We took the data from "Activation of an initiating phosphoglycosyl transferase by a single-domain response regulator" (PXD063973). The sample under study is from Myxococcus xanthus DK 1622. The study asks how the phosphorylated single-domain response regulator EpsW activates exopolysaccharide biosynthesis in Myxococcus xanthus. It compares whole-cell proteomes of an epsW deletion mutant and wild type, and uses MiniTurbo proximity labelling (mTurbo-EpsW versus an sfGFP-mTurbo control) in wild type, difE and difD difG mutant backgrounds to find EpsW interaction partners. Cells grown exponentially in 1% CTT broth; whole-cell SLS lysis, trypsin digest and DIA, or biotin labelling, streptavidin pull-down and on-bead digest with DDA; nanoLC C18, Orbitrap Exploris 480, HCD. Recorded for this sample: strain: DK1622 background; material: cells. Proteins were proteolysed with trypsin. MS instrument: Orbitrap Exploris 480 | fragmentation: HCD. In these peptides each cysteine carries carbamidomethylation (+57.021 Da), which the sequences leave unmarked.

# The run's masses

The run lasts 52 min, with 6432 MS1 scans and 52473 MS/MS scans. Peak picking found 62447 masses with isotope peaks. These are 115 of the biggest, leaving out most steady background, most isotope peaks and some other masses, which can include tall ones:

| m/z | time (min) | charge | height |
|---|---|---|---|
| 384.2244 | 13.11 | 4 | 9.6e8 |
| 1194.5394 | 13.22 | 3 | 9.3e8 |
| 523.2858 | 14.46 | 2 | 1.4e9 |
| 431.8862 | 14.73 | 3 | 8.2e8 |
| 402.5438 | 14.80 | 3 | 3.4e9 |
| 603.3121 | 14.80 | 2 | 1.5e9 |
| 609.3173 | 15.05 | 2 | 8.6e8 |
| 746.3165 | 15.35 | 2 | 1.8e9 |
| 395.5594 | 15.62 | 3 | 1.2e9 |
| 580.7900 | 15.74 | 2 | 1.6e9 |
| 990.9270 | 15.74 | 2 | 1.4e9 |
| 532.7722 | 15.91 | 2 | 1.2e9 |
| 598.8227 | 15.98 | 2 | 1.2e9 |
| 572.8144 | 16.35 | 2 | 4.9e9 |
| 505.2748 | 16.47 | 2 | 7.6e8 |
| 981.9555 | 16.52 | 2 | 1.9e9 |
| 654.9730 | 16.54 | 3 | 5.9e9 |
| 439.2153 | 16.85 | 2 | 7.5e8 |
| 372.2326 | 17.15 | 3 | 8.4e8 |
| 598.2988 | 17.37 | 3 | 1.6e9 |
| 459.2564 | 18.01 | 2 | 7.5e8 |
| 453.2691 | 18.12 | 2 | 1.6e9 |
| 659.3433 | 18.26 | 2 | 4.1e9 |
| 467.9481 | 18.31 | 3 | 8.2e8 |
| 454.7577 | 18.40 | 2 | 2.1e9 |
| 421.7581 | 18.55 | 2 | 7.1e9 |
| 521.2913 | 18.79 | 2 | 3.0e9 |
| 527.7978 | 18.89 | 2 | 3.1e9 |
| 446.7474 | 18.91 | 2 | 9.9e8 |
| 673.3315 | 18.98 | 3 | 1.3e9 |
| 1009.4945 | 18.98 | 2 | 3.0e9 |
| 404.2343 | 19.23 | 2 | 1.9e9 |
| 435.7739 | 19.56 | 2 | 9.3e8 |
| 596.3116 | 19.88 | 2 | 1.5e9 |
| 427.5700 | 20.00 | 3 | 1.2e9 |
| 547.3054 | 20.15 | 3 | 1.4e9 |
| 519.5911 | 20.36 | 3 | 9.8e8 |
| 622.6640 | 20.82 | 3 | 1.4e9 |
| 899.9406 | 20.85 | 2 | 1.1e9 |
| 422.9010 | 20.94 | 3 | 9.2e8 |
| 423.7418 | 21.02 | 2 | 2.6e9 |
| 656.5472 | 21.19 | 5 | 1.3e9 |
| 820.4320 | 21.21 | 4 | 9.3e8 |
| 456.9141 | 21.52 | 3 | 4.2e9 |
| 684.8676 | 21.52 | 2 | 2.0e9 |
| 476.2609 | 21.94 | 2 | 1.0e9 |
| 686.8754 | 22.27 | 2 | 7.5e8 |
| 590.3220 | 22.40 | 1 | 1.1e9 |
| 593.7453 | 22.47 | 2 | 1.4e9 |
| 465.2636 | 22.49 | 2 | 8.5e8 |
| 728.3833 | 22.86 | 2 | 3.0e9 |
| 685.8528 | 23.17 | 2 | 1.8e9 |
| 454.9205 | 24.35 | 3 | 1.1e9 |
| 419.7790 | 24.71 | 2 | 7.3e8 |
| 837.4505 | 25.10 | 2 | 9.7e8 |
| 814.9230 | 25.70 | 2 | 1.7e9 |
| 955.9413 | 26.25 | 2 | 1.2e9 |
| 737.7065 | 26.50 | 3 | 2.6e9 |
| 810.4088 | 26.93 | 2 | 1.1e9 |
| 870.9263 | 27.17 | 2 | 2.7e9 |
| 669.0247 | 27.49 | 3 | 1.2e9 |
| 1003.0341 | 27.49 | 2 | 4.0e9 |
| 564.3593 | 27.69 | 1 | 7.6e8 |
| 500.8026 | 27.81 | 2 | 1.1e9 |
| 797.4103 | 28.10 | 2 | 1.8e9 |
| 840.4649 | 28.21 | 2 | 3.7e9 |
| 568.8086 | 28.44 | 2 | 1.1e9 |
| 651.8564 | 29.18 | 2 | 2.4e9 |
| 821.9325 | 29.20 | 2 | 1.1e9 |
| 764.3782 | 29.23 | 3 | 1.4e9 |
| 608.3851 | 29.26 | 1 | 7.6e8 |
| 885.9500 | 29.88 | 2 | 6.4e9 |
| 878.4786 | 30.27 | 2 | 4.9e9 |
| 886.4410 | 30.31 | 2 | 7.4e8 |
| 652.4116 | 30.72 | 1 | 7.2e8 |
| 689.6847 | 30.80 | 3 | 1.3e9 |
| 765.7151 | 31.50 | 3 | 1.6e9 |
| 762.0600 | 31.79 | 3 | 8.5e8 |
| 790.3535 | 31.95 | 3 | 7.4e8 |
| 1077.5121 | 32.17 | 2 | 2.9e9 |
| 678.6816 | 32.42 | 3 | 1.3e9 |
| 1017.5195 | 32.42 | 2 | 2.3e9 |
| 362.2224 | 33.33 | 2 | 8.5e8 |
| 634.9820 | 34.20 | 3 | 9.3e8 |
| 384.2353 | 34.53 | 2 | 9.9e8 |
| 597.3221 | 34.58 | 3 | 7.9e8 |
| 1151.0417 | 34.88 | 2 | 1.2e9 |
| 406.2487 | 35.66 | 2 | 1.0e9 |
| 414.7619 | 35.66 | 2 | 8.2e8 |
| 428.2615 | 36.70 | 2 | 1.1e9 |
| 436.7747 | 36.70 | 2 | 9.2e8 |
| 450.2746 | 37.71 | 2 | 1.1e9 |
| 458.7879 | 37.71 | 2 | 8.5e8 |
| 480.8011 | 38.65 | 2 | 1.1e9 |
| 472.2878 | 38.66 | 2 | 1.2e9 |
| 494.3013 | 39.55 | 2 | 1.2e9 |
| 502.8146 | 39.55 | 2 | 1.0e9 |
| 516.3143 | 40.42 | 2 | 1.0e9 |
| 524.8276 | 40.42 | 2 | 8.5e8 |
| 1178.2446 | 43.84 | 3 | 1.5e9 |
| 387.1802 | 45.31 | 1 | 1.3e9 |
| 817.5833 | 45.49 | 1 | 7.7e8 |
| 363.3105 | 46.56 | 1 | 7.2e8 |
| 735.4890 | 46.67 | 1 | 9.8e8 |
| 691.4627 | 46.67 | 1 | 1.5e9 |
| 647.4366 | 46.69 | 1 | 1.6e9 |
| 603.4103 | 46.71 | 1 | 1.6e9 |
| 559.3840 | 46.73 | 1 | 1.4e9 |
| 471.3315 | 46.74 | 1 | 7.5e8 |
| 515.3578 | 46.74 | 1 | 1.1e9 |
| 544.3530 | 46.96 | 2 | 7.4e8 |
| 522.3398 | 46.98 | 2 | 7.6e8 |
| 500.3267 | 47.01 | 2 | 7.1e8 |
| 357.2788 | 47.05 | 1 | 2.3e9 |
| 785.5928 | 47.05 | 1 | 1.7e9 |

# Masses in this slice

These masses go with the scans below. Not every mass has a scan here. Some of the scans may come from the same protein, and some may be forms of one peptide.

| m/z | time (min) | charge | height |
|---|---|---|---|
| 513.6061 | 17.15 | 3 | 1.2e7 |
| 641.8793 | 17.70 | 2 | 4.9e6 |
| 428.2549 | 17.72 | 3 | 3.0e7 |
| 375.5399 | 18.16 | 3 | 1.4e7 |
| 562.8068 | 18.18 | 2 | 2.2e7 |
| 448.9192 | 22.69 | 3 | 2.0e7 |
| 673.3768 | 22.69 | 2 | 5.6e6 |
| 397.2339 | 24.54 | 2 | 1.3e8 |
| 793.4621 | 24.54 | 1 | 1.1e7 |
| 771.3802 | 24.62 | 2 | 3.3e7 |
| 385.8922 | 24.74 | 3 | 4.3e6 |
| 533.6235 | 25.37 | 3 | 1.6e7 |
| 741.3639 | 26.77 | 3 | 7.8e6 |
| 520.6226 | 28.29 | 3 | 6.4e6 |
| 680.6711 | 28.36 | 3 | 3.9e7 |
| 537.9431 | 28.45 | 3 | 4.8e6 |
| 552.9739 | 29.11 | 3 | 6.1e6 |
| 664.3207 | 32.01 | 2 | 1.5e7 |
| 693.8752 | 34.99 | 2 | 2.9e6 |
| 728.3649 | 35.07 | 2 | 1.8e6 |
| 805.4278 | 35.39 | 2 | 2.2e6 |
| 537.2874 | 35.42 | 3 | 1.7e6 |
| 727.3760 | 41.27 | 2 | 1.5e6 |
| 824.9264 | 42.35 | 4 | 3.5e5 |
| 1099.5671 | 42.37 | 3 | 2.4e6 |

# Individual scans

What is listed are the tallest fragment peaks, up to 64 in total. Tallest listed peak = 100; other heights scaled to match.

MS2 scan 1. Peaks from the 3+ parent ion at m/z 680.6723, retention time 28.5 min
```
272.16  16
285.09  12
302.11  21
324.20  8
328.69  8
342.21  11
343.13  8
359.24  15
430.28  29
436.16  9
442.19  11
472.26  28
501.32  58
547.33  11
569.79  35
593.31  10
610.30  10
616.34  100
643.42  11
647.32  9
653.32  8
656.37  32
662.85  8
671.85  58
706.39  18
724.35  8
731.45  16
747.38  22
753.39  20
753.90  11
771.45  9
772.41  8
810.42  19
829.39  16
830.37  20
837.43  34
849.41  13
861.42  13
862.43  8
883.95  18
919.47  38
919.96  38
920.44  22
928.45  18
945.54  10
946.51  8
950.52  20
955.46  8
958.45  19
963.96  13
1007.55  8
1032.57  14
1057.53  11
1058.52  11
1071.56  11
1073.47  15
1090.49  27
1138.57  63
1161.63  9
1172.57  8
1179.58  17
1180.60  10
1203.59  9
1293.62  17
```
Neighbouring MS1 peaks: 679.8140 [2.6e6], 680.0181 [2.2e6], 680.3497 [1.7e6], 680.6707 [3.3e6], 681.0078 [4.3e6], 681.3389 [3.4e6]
Interpreted peaks:
359.24 → y3
430.28 → y4
501.32 → y5
616.34 → y6
747.38 → y7
861.42 → y8
1090.49 → y11
1203.59 → y12
724.35 → y14²⁺
928.45 → y18²⁺
963.96 → y19²⁺
593.31 → b6
706.39 → b7
837.43 → b8
950.52 → b9
1007.55 → b10
1179.58 → b12
1293.62 → b13
647.32 → b13²⁺
958.45 → y9-H2O
1073.47 → y11-NH3
955.46 → y19-NH3²⁺
Proposed peptides:
  LAVGDHLMLGGDNMDAALAR (confident, 99%)

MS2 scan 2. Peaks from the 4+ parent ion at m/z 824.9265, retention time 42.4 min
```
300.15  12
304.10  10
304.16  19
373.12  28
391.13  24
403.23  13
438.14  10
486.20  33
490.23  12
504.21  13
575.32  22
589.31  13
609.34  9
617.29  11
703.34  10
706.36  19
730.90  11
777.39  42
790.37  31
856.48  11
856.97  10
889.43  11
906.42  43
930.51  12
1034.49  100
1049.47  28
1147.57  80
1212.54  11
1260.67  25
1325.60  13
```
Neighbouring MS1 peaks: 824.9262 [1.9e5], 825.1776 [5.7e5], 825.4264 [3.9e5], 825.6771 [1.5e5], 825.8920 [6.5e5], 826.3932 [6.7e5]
Interpreted peaks:
304.16 → y2
490.23 → y4
703.34 → y6
790.37 → y7
889.43 → y8
1049.47 → y9
1212.54 → y10
1325.60 → y11
300.15 → b3
856.48 → b17-H2O²⁺
856.97 → b17-NH3²⁺
Proposed peptides:
  VAEVPVHLQAALTEIGTLELYCVSNVADER (fairly confident, 90%)
Another precursor seems to contribute: DMGSIIQEAMATVER (2+), giving b3 304.10, b4 391.13, y3 403.23, y5 575.32, y7 777.39, y9 1034.49, y11 1260.67

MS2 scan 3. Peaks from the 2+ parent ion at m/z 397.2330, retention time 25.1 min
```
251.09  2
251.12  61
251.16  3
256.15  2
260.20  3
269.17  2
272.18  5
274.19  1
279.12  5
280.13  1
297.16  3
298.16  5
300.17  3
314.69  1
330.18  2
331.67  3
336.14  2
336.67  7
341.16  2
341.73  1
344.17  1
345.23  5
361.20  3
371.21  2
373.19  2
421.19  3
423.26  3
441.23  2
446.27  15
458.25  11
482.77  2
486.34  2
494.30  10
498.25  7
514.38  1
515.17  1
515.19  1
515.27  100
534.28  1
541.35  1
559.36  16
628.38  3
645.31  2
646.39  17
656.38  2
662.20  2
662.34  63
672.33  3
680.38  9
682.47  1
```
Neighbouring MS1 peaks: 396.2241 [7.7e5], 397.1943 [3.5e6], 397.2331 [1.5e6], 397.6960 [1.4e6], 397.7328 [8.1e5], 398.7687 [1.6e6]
Interpreted peaks:
345.23 → y3
446.27 → y4
559.36 → y5
646.39 → y6
541.35 → y5-H2O
628.38 → y6-H2O
314.69 → y6-H2O²⁺
330.18 → b3-H2O
Proposed peptides:
  FSLTLGR (fairly confident, 90%)

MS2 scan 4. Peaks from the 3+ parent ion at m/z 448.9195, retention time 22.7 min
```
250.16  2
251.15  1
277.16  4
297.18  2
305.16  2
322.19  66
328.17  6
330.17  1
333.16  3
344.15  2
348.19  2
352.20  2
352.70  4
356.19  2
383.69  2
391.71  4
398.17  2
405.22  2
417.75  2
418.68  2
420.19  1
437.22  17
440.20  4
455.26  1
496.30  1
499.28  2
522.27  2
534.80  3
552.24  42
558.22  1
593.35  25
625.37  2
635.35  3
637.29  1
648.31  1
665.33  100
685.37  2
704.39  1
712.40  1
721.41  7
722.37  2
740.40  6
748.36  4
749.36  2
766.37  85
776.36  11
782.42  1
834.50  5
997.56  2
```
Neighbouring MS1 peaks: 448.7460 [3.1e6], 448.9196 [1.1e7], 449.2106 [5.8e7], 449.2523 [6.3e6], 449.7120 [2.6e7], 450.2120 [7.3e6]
Interpreted peaks:
496.30 → y4
593.35 → y5
297.18 → y5²⁺
721.41 → y6
834.50 → y7
417.75 → y7²⁺
997.56 → y8
499.28 → y8²⁺
534.80 → y9²⁺
277.16 → b2
348.19 → b3
704.39 → y6-NH3
352.70 → y6-NH3²⁺
Proposed peptides:
  LYAYLQPHLAR (fairly confident, 90%)

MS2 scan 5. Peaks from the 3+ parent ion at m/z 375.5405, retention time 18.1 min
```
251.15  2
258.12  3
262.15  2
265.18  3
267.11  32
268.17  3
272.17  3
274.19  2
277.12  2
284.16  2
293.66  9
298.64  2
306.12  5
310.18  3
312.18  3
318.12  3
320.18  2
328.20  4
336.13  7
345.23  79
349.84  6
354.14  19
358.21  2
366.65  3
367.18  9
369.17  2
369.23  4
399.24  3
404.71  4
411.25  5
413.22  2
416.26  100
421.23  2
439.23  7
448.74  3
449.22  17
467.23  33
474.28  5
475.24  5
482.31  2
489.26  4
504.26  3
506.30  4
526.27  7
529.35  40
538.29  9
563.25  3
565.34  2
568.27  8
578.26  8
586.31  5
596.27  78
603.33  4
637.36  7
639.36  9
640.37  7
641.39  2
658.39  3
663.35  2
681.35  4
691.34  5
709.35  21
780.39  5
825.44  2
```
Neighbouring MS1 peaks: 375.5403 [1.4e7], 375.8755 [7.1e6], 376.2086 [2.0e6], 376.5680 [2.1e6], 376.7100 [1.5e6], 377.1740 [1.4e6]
Interpreted peaks:
345.23 → y3
416.26 → y4
529.35 → y5
265.18 → y5²⁺
658.39 → y6
267.11 → b2
354.14 → b3
467.23 → b4
596.27 → b5
298.64 → b5²⁺
709.35 → b6
780.39 → b7
328.20 → y3-NH3
399.24 → y4-NH3
640.37 → y6-H2O
336.13 → b3-H2O
449.22 → b4-H2O
578.26 → b5-H2O
691.34 → b6-H2O
439.23 → a4
568.27 → a5
Proposed peptides:
  HESLELAVAR (confident, 99%)

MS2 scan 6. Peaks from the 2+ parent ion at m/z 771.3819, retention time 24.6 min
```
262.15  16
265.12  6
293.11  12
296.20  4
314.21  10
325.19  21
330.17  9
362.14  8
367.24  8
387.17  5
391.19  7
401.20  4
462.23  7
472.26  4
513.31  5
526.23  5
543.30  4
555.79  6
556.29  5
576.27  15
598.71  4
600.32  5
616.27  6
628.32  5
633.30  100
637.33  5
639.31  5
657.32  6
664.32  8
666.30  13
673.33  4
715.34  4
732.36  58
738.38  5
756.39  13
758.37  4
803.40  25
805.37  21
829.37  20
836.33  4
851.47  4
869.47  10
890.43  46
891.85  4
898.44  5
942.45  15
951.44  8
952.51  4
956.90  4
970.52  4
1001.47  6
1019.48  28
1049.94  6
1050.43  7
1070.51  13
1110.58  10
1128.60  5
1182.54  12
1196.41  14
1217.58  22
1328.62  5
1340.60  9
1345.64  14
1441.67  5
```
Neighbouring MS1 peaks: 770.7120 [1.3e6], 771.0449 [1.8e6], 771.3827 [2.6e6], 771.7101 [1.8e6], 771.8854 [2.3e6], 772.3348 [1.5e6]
Interpreted peaks:
666.30 → y6
829.37 → y7
942.45 → y8
1070.51 → y9
1217.58 → y10
1345.64 → y11
673.33 → y11²⁺
325.19 → b3
472.26 → b4
600.32 → b5
1328.62 → y11-NH3
664.32 → y11-H2O²⁺
Proposed peptides:
  PVQFQLYSTTSDR (confident, 98%)

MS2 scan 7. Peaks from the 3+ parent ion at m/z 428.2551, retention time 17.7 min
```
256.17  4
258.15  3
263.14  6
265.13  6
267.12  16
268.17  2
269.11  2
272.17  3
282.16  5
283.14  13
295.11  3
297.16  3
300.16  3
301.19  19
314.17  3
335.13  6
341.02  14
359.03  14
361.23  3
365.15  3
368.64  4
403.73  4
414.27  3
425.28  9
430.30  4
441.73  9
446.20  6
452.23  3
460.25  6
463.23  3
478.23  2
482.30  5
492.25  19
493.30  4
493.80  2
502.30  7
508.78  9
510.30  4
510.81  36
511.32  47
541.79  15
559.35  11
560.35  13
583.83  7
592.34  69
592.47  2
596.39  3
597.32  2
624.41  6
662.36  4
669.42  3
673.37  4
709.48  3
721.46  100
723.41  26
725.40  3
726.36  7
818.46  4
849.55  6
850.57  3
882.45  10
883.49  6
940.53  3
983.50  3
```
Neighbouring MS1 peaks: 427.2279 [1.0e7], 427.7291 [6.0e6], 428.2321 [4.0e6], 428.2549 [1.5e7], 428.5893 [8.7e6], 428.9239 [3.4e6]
Interpreted peaks:
301.19 → y3
414.27 → y4
511.32 → y5
256.17 → y5²⁺
624.41 → y6
721.46 → y7
361.23 → y7²⁺
849.55 → y8
425.28 → y8²⁺
482.30 → y9²⁺
510.81 → y10²⁺
592.34 → y11²⁺
263.14 → b2
502.30 → y10-NH3²⁺
583.83 → y11-NH3²⁺
268.17 → internal PIG
300.16 → internal GNK
335.13 → internal YGN
463.23 → internal YGNK
Proposed peptides:
  VYGNKPLPIGPK (confident, 99%)
Another precursor seems to contribute: TVVTGVEM[Oxidation]FRK (3+), giving y4 597.32, y5 726.36, y7 882.45, y8 983.50

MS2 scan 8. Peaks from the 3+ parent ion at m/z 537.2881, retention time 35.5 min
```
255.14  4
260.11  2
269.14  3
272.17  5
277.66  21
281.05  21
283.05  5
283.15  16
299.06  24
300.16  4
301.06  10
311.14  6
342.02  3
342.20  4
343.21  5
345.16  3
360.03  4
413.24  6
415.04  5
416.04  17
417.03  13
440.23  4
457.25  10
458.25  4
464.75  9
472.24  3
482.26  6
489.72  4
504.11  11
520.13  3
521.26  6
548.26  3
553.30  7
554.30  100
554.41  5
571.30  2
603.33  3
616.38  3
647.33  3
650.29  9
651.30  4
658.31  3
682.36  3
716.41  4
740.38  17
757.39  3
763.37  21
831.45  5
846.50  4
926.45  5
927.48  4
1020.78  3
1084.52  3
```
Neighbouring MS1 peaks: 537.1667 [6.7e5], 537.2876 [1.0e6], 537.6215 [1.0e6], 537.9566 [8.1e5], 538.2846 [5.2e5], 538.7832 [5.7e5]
Interpreted peaks:
272.17 → y2
343.21 → y3
457.25 → y4
554.30 → y5
277.66 → y5²⁺
740.38 → y6
926.45 → y7
1084.52 → y9
342.20 → b3
413.24 → b4
255.14 → y2-NH3
440.23 → y4-NH3
269.14 → y5-NH3²⁺
Proposed peptides:
  LVEALSAWWPNAPR (confident, 99%)

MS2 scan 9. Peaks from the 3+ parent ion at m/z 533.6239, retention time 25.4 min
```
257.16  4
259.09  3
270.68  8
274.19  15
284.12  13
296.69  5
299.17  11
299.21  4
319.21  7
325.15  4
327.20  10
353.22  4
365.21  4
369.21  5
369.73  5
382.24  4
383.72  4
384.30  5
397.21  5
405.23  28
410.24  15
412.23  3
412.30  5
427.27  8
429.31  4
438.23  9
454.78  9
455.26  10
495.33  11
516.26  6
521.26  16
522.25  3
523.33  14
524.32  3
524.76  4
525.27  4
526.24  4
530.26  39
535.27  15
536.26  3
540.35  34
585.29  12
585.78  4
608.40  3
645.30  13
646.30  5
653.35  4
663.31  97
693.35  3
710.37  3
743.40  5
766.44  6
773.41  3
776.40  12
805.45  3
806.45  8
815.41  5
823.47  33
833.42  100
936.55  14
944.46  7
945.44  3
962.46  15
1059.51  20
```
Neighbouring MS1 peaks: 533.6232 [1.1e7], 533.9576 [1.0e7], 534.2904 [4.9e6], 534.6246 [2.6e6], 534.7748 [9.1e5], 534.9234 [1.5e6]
Interpreted peaks:
274.19 → y2
405.23 → y3
663.31 → y5
776.40 → y6
833.42 → y7
962.46 → y8
1059.51 → y9
530.26 → y9²⁺
743.40 → y13²⁺
299.21 → b3
540.35 → b5
270.68 → b5²⁺
319.21 → b6²⁺
766.44 → b7
823.47 → b8
412.23 → b8²⁺
936.55 → b9
257.16 → y2-NH3
516.26 → y4-H2O
645.30 → y5-H2O
815.41 → y7-H2O
944.46 → y8-H2O
945.44 → y8-NH3
521.26 → y9-H2O²⁺
585.78 → y10-NH3²⁺
523.33 → b5-NH3
805.45 → b8-H2O
806.45 → b8-NH3
259.09 → internal EE
284.12 → internal PEG
397.21 → internal PEGL
427.27 → internal KGIQ
Proposed peptides:
  LKGIQPEGLEEMVR (confident, 98%)

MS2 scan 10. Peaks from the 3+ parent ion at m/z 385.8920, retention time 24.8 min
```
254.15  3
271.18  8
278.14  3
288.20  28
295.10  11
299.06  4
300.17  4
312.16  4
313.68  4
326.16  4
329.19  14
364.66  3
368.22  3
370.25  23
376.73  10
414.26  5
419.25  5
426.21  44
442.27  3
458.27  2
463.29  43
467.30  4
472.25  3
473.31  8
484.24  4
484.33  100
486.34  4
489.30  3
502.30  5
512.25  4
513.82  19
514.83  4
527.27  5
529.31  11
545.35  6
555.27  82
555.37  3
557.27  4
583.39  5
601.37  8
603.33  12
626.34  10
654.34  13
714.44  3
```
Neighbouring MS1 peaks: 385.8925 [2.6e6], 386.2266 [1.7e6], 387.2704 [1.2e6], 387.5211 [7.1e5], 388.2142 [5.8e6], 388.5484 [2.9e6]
Interpreted peaks:
288.20 → y2
484.33 → y4
583.39 → y5
370.25 → y6²⁺
463.29 → y7²⁺
513.82 → y8²⁺
271.18 → y2-NH3
467.30 → y4-NH3
555.27 → b4-H2O
278.14 → b4-H2O²⁺
654.34 → b5-H2O
Proposed peptides:
  ETWRVPVLR (confident, 99%)

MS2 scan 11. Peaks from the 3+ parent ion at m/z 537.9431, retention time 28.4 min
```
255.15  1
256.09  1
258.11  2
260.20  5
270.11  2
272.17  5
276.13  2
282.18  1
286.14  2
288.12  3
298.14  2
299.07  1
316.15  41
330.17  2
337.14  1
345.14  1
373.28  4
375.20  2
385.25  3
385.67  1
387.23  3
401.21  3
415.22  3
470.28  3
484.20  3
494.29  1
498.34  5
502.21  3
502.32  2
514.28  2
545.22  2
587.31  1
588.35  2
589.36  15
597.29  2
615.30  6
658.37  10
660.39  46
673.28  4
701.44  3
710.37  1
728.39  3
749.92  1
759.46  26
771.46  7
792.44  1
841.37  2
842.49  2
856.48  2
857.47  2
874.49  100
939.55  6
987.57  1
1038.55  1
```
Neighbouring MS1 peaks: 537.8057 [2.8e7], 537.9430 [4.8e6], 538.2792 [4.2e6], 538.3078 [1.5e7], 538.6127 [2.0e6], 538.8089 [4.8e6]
Interpreted peaks:
272.17 → y2
385.25 → y3
498.34 → y4
658.37 → y5
771.46 → y6
842.49 → y7
939.55 → y8
470.28 → y8²⁺
258.11 → b3
345.14 → b4
545.22 → b6
673.28 → b7
841.37 → b9
255.15 → y2-NH3
Proposed peptides:
  AADSAEQPALCLIPR (confident, 99%)
Another precursor seems to contribute: SLDVASELLK (2+), giving y2 260.20, b3 316.15, y3 373.28, b4 415.22, y4 502.32, y5 589.36, y6 660.39, y7 759.46, y8 874.49, y9 987.57

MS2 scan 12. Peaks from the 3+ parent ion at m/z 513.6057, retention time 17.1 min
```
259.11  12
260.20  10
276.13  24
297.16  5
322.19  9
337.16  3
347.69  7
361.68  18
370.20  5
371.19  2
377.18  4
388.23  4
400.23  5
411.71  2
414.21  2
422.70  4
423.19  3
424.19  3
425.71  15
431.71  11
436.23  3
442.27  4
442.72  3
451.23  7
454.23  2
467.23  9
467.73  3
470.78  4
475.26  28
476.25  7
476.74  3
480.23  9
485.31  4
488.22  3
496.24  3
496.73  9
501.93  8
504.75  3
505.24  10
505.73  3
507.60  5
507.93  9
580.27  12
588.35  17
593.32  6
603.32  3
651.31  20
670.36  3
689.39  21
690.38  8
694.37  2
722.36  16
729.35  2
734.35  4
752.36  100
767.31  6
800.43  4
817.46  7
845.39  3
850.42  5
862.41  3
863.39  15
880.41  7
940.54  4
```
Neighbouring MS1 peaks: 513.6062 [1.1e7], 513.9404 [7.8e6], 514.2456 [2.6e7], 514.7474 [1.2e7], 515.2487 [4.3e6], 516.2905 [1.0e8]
Interpreted peaks:
388.23 → y3
475.26 → y4
588.35 → y5
689.39 → y6
817.46 → y7
480.23 → b4
593.32 → b5
297.16 → b5²⁺
722.36 → b6
361.68 → b6²⁺
850.42 → b7
425.71 → b7²⁺
800.43 → y7-NH3
400.23 → y7-H2O²⁺
467.23 → b8-H2O²⁺
467.73 → b8-NH3²⁺
694.37 → a6
507.60 → p-H2O³⁺
507.93 → p-NH3³⁺
371.19 → internal LEQ
Proposed peptides:
  HRADLEQTLSNVR (confident, 99%)
Another precursor seems to contribute: FQTAEEFR (2+), giving b2 276.13, y2 322.19, b3 377.18, y3 451.23, y4 580.27, y5 651.31, y6 752.36, y7 880.41

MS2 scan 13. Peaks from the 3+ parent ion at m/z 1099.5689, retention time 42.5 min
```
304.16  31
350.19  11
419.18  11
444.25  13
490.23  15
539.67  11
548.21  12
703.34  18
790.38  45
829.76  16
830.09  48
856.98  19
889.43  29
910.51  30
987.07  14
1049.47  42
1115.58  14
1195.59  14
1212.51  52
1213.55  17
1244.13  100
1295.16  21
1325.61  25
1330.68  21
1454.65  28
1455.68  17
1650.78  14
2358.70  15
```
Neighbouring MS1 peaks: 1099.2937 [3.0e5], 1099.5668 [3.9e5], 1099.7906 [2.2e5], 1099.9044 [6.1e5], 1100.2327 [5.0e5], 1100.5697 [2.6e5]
Same neutral mass as scan 2, in a different charge state and at about the same time. The peaks in common include that scan's y2, y4, y6, y7, y8, y9 and y11.
Interpreted peaks:
304.16 → y2
419.18 → y3
490.23 → y4
703.34 → y6
790.38 → y7
889.43 → y8
1049.47 → y9
1212.51 → y10
1325.61 → y11
1454.65 → y12
1650.78 → y14-H2O
Proposed peptides:
  VAEVPVHLQAALTEIGTLELYCVSNVADER (fairly confident, 90%)

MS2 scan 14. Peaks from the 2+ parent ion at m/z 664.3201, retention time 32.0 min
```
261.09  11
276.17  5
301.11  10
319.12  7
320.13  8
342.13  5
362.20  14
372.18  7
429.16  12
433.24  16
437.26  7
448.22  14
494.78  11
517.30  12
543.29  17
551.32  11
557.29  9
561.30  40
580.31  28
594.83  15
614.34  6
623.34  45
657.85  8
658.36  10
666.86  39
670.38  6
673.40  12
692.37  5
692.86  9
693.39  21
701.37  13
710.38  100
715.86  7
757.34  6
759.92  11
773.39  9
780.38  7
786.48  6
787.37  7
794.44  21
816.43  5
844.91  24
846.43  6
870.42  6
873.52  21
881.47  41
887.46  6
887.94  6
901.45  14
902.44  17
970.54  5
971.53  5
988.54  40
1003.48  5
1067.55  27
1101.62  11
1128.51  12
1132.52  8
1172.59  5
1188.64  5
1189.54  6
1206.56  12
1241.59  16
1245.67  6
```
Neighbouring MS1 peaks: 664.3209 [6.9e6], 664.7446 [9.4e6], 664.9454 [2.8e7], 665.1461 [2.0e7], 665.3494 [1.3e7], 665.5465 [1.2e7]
Interpreted peaks:
362.20 → y4
433.24 → y5
580.31 → y6
693.39 → y7
794.44 → y8
881.47 → y9
1067.55 → y10
261.09 → b2
429.16 → b3-H2O
Proposed peptides:
  EMWSTLFAGASK (confident, 99%)
Another precursor seems to contribute: DGFKLPDETEGKIEELVSSGSIDSIRPTATK (5+), giving b3 320.13, b4 448.22, y5 517.30, b5 561.30, b6 658.36, y6 673.40, y7 786.48, y8 873.52, y9 988.54, b9 1003.48, b10 1132.52, b11 1189.54

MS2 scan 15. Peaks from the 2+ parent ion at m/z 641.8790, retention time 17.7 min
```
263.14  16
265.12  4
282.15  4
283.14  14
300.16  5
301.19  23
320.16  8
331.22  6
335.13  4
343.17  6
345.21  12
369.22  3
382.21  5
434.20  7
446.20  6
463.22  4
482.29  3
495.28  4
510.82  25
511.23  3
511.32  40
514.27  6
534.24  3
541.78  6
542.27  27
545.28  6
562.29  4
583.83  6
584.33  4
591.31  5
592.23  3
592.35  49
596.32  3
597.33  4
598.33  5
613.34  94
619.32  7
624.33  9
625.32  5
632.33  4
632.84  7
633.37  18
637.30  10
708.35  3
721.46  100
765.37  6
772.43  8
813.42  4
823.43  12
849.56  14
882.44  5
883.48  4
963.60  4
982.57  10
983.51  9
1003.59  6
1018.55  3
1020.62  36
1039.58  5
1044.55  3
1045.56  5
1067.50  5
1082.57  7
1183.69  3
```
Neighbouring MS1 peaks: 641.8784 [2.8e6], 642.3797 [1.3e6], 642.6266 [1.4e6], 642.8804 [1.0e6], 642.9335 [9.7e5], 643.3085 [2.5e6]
The same neutral mass as scan 7, at another charge and at about the same time. Recurring here: that scan's b2, y3, y5, y7, y8, y9²⁺, y10²⁺ and y11²⁺.
Interpreted peaks:
301.19 → y3
511.32 → y5
721.46 → y7
849.56 → y8
963.60 → y9
482.29 → y9²⁺
1020.62 → y10
510.82 → y10²⁺
1183.69 → y11
592.35 → y11²⁺
263.14 → b2
320.16 → b3
434.20 → b4
562.29 → b5
772.43 → b7
982.57 → b9
1039.58 → b10
1003.59 → y10-NH3
583.83 → y11-NH3²⁺
545.28 → b5-NH3
633.37 → p-NH3²⁺
300.16 → internal GNK
335.13 → internal YGN
Proposed peptides:
  VYGNKPLPIGPK (confident, 99%)

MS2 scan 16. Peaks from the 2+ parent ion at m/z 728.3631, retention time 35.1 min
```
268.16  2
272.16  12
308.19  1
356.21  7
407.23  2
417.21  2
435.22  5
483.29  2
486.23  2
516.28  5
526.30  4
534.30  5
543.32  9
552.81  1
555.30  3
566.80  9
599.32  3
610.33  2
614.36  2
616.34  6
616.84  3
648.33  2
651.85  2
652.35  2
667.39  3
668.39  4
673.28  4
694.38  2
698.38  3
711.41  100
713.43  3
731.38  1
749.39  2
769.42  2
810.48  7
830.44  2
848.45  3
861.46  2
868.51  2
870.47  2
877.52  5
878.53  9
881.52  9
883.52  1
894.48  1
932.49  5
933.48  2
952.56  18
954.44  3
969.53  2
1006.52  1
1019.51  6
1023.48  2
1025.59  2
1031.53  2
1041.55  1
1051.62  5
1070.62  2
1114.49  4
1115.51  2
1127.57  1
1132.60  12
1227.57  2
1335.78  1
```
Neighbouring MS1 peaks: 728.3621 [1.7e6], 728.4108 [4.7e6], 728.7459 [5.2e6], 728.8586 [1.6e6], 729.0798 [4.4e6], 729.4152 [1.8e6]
Interpreted peaks:
673.28 → b7
954.44 → b10
1114.49 → b11
1227.57 → b12
894.48 → y8-NH3
Proposed peptides:
  AADSAEQPALCLIP (tentative, 60%)

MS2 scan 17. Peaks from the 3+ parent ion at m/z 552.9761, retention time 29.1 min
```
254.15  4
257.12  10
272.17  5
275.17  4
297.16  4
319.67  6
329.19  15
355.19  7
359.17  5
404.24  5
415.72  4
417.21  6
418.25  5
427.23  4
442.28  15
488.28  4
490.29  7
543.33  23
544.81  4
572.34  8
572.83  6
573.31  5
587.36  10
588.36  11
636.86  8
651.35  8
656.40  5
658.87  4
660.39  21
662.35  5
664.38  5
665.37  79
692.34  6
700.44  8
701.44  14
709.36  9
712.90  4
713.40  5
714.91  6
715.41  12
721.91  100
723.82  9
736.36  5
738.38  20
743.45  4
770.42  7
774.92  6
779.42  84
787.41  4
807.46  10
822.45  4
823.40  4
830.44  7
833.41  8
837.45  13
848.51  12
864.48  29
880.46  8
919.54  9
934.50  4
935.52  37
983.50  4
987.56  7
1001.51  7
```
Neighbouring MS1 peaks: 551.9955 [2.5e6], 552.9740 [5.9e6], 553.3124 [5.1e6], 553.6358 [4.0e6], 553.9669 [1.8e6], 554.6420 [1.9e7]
Interpreted peaks:
272.17 → y2
329.19 → y3
442.28 → y4
543.33 → y5
743.45 → y7
987.56 → y9
572.34 → y10²⁺
636.86 → y11²⁺
665.37 → y12²⁺
721.91 → y13²⁺
779.42 → y14²⁺
1001.51 → b9
712.90 → y13-H2O²⁺
713.40 → y13-NH3²⁺
770.42 → y14-H2O²⁺
983.50 → b9-H2O
Proposed peptides:
  VDLGERPFSLTLGRP (confident, 99%)

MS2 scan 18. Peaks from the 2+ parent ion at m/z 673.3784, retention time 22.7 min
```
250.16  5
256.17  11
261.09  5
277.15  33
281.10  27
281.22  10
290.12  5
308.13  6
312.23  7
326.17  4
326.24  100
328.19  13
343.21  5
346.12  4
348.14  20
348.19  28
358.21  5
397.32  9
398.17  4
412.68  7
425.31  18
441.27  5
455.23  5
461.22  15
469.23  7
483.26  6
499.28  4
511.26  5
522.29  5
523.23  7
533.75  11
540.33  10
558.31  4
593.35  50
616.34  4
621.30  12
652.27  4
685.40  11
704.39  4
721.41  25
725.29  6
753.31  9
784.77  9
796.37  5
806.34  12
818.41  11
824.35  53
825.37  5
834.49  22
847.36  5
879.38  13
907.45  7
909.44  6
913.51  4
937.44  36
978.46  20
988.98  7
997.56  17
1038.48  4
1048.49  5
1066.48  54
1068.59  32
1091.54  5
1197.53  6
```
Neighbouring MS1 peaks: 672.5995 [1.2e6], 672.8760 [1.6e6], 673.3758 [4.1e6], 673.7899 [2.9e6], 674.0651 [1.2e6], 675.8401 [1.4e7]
Interpreted peaks:
593.35 → y5
721.41 → y6
834.49 → y7
997.56 → y8
499.28 → y8²⁺
1068.59 → y9
277.15 → b2
348.19 → b3
511.26 → b4
704.39 → y6-NH3
483.26 → a4
398.17 → internal YAY
Proposed peptides:
  LYAYLQPHLAR picked at isotope +1 (confident, 99%)

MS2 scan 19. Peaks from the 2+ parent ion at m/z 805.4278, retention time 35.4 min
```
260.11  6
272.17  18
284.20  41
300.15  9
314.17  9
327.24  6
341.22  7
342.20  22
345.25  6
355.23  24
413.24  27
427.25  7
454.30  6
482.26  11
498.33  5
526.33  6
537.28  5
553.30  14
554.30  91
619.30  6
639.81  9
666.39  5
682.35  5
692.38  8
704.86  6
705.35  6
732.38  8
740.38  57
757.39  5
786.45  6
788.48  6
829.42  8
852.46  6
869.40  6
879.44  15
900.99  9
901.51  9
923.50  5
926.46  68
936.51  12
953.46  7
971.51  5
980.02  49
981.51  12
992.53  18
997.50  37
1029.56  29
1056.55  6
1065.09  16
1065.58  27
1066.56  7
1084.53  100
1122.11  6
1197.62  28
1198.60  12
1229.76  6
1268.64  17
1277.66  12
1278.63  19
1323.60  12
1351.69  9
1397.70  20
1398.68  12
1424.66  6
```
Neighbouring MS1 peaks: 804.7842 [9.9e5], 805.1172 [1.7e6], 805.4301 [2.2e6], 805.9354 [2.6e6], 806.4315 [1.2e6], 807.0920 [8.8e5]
The same neutral mass as scan 8, in a different charge state and at about the same time. Shared peaks include that scan's b3, b4, y2, y5, y6, y7 and y9.
Interpreted peaks:
272.17 → y2
554.30 → y5
740.38 → y6
926.46 → y7
997.50 → y8
1084.53 → y9
1197.62 → y10
1268.64 → y11
1397.70 → y12
342.20 → b3
413.24 → b4
526.33 → b5
1056.55 → b9
537.28 → y5-NH3
666.39 → b7-H2O
852.46 → b8-H2O
498.33 → a5
300.15 → internal VEA
314.17 → internal EAL
Proposed peptides:
  LVEALSAWWPNAPR (confident, 99%)

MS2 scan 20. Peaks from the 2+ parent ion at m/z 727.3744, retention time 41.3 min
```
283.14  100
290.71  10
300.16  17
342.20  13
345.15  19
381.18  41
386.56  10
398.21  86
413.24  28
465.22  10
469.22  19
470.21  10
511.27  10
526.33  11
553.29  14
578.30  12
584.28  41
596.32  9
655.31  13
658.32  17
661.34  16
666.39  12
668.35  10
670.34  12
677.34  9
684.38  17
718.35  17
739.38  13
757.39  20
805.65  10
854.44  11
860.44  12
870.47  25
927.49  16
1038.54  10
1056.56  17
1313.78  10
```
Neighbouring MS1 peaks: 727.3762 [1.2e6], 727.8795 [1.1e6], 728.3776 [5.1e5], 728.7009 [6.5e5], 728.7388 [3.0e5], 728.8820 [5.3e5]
Against scan 19, this peptide measures about 156.11 Da lighter. Shared peaks include scan 19's b3, b4, b5 and b9. Shifted by that mass: scan 19's y5 to 398.21 (y4 here), y6 to 584.28 (y5 here).
Interpreted peaks:
398.21 → y4
584.28 → y5
342.20 → b3
413.24 → b4
526.33 → b5
684.38 → b7
870.47 → b8
1056.56 → b9
283.14 → y3-H2O
381.18 → y4-NH3
666.39 → b7-H2O
1038.54 → b9-H2O
300.16 → internal VEA
345.15 → internal SAW
469.22 → internal WPNA
Proposed peptides:
  LVEALSAWWPNAP (confident, 99%)

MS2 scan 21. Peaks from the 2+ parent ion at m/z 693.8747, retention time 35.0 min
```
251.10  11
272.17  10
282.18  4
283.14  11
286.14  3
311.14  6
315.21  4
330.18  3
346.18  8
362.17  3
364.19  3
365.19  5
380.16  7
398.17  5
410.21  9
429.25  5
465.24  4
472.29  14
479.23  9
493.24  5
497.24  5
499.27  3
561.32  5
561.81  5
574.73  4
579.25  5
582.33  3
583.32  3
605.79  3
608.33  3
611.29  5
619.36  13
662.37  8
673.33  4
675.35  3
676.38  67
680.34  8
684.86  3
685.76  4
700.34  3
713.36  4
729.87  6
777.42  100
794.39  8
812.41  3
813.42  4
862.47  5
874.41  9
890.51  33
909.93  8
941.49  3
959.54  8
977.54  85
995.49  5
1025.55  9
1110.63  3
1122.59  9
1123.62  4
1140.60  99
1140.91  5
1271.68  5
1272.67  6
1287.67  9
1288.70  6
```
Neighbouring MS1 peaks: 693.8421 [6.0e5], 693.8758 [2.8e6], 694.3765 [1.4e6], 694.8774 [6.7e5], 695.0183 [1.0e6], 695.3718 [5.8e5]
Interpreted peaks:
272.17 → y2
472.29 → y4
619.36 → y5
676.38 → y6
777.42 → y7
890.51 → y8
977.54 → y9
1140.60 → y10
1287.67 → y11
410.21 → b3
497.24 → b4
1271.68 → b11
959.54 → y9-H2O
1122.59 → y10-H2O
561.81 → y10-H2O²⁺
479.23 → b4-H2O
251.10 → internal YS
283.14 → internal FY-CO
311.14 → internal FY
380.16 → internal FYS-H2O
398.17 → internal FYS
465.24 → internal YSLT
Proposed peptides:
  VFYSLTGFSLRP (confident, 99%)

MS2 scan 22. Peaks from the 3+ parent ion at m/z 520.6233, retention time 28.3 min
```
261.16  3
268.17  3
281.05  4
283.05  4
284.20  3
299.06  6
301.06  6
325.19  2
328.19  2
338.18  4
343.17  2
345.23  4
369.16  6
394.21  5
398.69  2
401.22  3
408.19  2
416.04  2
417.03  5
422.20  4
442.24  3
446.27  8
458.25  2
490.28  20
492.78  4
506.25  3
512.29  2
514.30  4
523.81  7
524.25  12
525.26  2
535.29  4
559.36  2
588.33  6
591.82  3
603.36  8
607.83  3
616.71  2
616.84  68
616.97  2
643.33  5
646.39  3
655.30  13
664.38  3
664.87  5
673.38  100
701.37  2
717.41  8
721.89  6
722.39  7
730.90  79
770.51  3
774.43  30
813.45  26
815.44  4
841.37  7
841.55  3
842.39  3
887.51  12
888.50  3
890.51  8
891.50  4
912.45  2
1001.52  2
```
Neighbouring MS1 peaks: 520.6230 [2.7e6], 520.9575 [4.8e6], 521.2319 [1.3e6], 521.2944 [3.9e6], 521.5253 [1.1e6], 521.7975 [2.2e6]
Against scan 17, this peptide measures about 97.06 Da lighter. Shared peaks include that scan's b9. Shifted by that mass, divided by the ion's charge: that scan's y4 to 345.23 (y3 here), y5 to 446.27 (y4 here), y7 to 646.39 (y6 here), y9 to 890.51 (y8 here), y10²⁺ to 523.81 (y9²⁺ here).
Interpreted peaks:
345.23 → y3
446.27 → y4
559.36 → y5
646.39 → y6
890.51 → y8
523.81 → y9²⁺
588.33 → y10²⁺
616.84 → y11²⁺
673.38 → y12²⁺
730.90 → y13²⁺
328.19 → b3
1001.52 → b9
664.87 → b12²⁺
607.83 → y11-H2O²⁺
664.38 → y12-H2O²⁺
721.89 → y13-H2O²⁺
722.39 → y13-NH3²⁺
343.17 → internal GER
Proposed peptides:
  VDLGERPFSLTLGR (confident, 99%)

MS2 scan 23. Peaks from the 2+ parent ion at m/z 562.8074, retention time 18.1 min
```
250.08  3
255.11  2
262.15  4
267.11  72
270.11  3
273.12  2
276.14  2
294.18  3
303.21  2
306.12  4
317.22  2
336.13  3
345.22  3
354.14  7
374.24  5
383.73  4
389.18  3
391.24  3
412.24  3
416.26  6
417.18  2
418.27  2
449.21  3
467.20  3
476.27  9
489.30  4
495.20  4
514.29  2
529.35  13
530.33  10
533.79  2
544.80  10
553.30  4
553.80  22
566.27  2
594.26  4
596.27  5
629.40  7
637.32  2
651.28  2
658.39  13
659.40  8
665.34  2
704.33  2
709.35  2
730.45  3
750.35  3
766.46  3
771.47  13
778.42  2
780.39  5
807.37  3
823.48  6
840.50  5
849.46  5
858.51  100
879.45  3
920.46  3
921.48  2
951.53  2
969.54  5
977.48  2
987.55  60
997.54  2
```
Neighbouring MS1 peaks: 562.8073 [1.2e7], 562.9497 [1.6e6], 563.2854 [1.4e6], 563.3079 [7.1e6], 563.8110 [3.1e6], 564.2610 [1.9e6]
The same neutral mass as scan 5, in a different charge state and at about the same time. Recurring here: scan 5's b3, b5, b6, b7, y3, y4, y5 and y6.
Interpreted peaks:
345.22 → y3
416.26 → y4
529.35 → y5
658.39 → y6
771.47 → y7
858.51 → y8
987.55 → y9
267.11 → b2
354.14 → b3
596.27 → b5
709.35 → b6
780.39 → b7
879.45 → b8
840.50 → y8-H2O
969.54 → y9-H2O
336.13 → b3-H2O
449.21 → b4-H2O
553.80 → p-H2O²⁺
Proposed peptides:
  HESLELAVAR (confident, 99%)

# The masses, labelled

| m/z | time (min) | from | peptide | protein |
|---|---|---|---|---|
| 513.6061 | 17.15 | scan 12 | HRADLEQTLSNVR | Heat shock protein 70 family protein (Q1D1K0) |
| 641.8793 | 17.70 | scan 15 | VYGNKPLPIGPK | Heat shock protein 70 family protein (Q1D1K0) |
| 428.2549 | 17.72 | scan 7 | VYGNKPLPIGPK | Heat shock protein 70 family protein (Q1D1K0) |
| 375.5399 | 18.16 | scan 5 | HESLELAVAR | Heat shock protein 70 family protein (Q1D1K0) |
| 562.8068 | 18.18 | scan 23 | HESLELAVAR | Heat shock protein 70 family protein (Q1D1K0) |
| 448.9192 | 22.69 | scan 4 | LYAYLQPHLAR | Heat shock protein 70 family protein (Q1D1K0) |
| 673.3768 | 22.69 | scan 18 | LYAYLQPHLAR picked at isotope +1 | Heat shock protein 70 family protein (Q1D1K0) |
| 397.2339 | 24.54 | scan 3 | FSLTLGR | Heat shock protein 70 family protein (Q1D1K0) |
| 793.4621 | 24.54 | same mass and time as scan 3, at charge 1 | FSLTLGR | Heat shock protein 70 family protein (Q1D1K0) |
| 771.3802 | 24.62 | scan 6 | PVQFQLYSTTSDR | Heat shock protein 70 family protein (Q1D1K0) |
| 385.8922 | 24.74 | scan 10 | ETWRVPVLR | Heat shock protein 70 family protein (Q1D1K0) |
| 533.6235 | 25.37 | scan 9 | LKGIQPEGLEEMVR | Heat shock protein 70 family protein (Q1D1K0) |
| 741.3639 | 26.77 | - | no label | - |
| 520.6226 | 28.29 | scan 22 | VDLGERPFSLTLGR | Heat shock protein 70 family protein (Q1D1K0) |
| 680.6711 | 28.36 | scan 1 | LAVGDHLMLGGDNMDAALAR | Heat shock protein 70 family protein (Q1D1K0) |
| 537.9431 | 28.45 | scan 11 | AADSAEQPALCLIPR | Heat shock protein 70 family protein (Q1D1K0) |
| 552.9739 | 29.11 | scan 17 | VDLGERPFSLTLGRP | Heat shock protein 70 family protein (Q1D1K0) |
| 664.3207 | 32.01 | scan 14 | EMWSTLFAGASK | Heat shock protein 70 family protein (Q1D1K0) |
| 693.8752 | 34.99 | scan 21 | VFYSLTGFSLRP | Heat shock protein 70 family protein (Q1D1K0) |
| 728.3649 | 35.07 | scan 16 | AADSAEQPALCLIP (uncertain) | Heat shock protein 70 family protein (Q1D1K0), if the peptide is right |
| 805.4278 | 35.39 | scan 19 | LVEALSAWWPNAPR | Heat shock protein 70 family protein (Q1D1K0) |
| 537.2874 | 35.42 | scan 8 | LVEALSAWWPNAPR | Heat shock protein 70 family protein (Q1D1K0) |
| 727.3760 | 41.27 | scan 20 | LVEALSAWWPNAP | Heat shock protein 70 family protein (Q1D1K0) |
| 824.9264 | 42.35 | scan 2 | VAEVPVHLQAALTEIGTLELYCVSNVADER | Heat shock protein 70 family protein (Q1D1K0) |
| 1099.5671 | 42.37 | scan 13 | VAEVPVHLQAALTEIGTLELYCVSNVADER | Heat shock protein 70 family protein (Q1D1K0) |

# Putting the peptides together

- Scans 1, 2, 3, 4, 5, 6, 7, 8, 9, 10, 11, 12, 13, 14, 15, 17, 18, 19, 20, 21, 22 and 23: 17 peptides of Heat shock protein 70 family protein (MXAN_5323, Q1D1K0). These scans cover residues 200-212, 243-262, 418-431, 437-446, 477-491, 499-525, 556-585, 621-632, 649-669, 679-690, 743-753 and 765-778 of its 925 residues. Scan 16 may belong here too.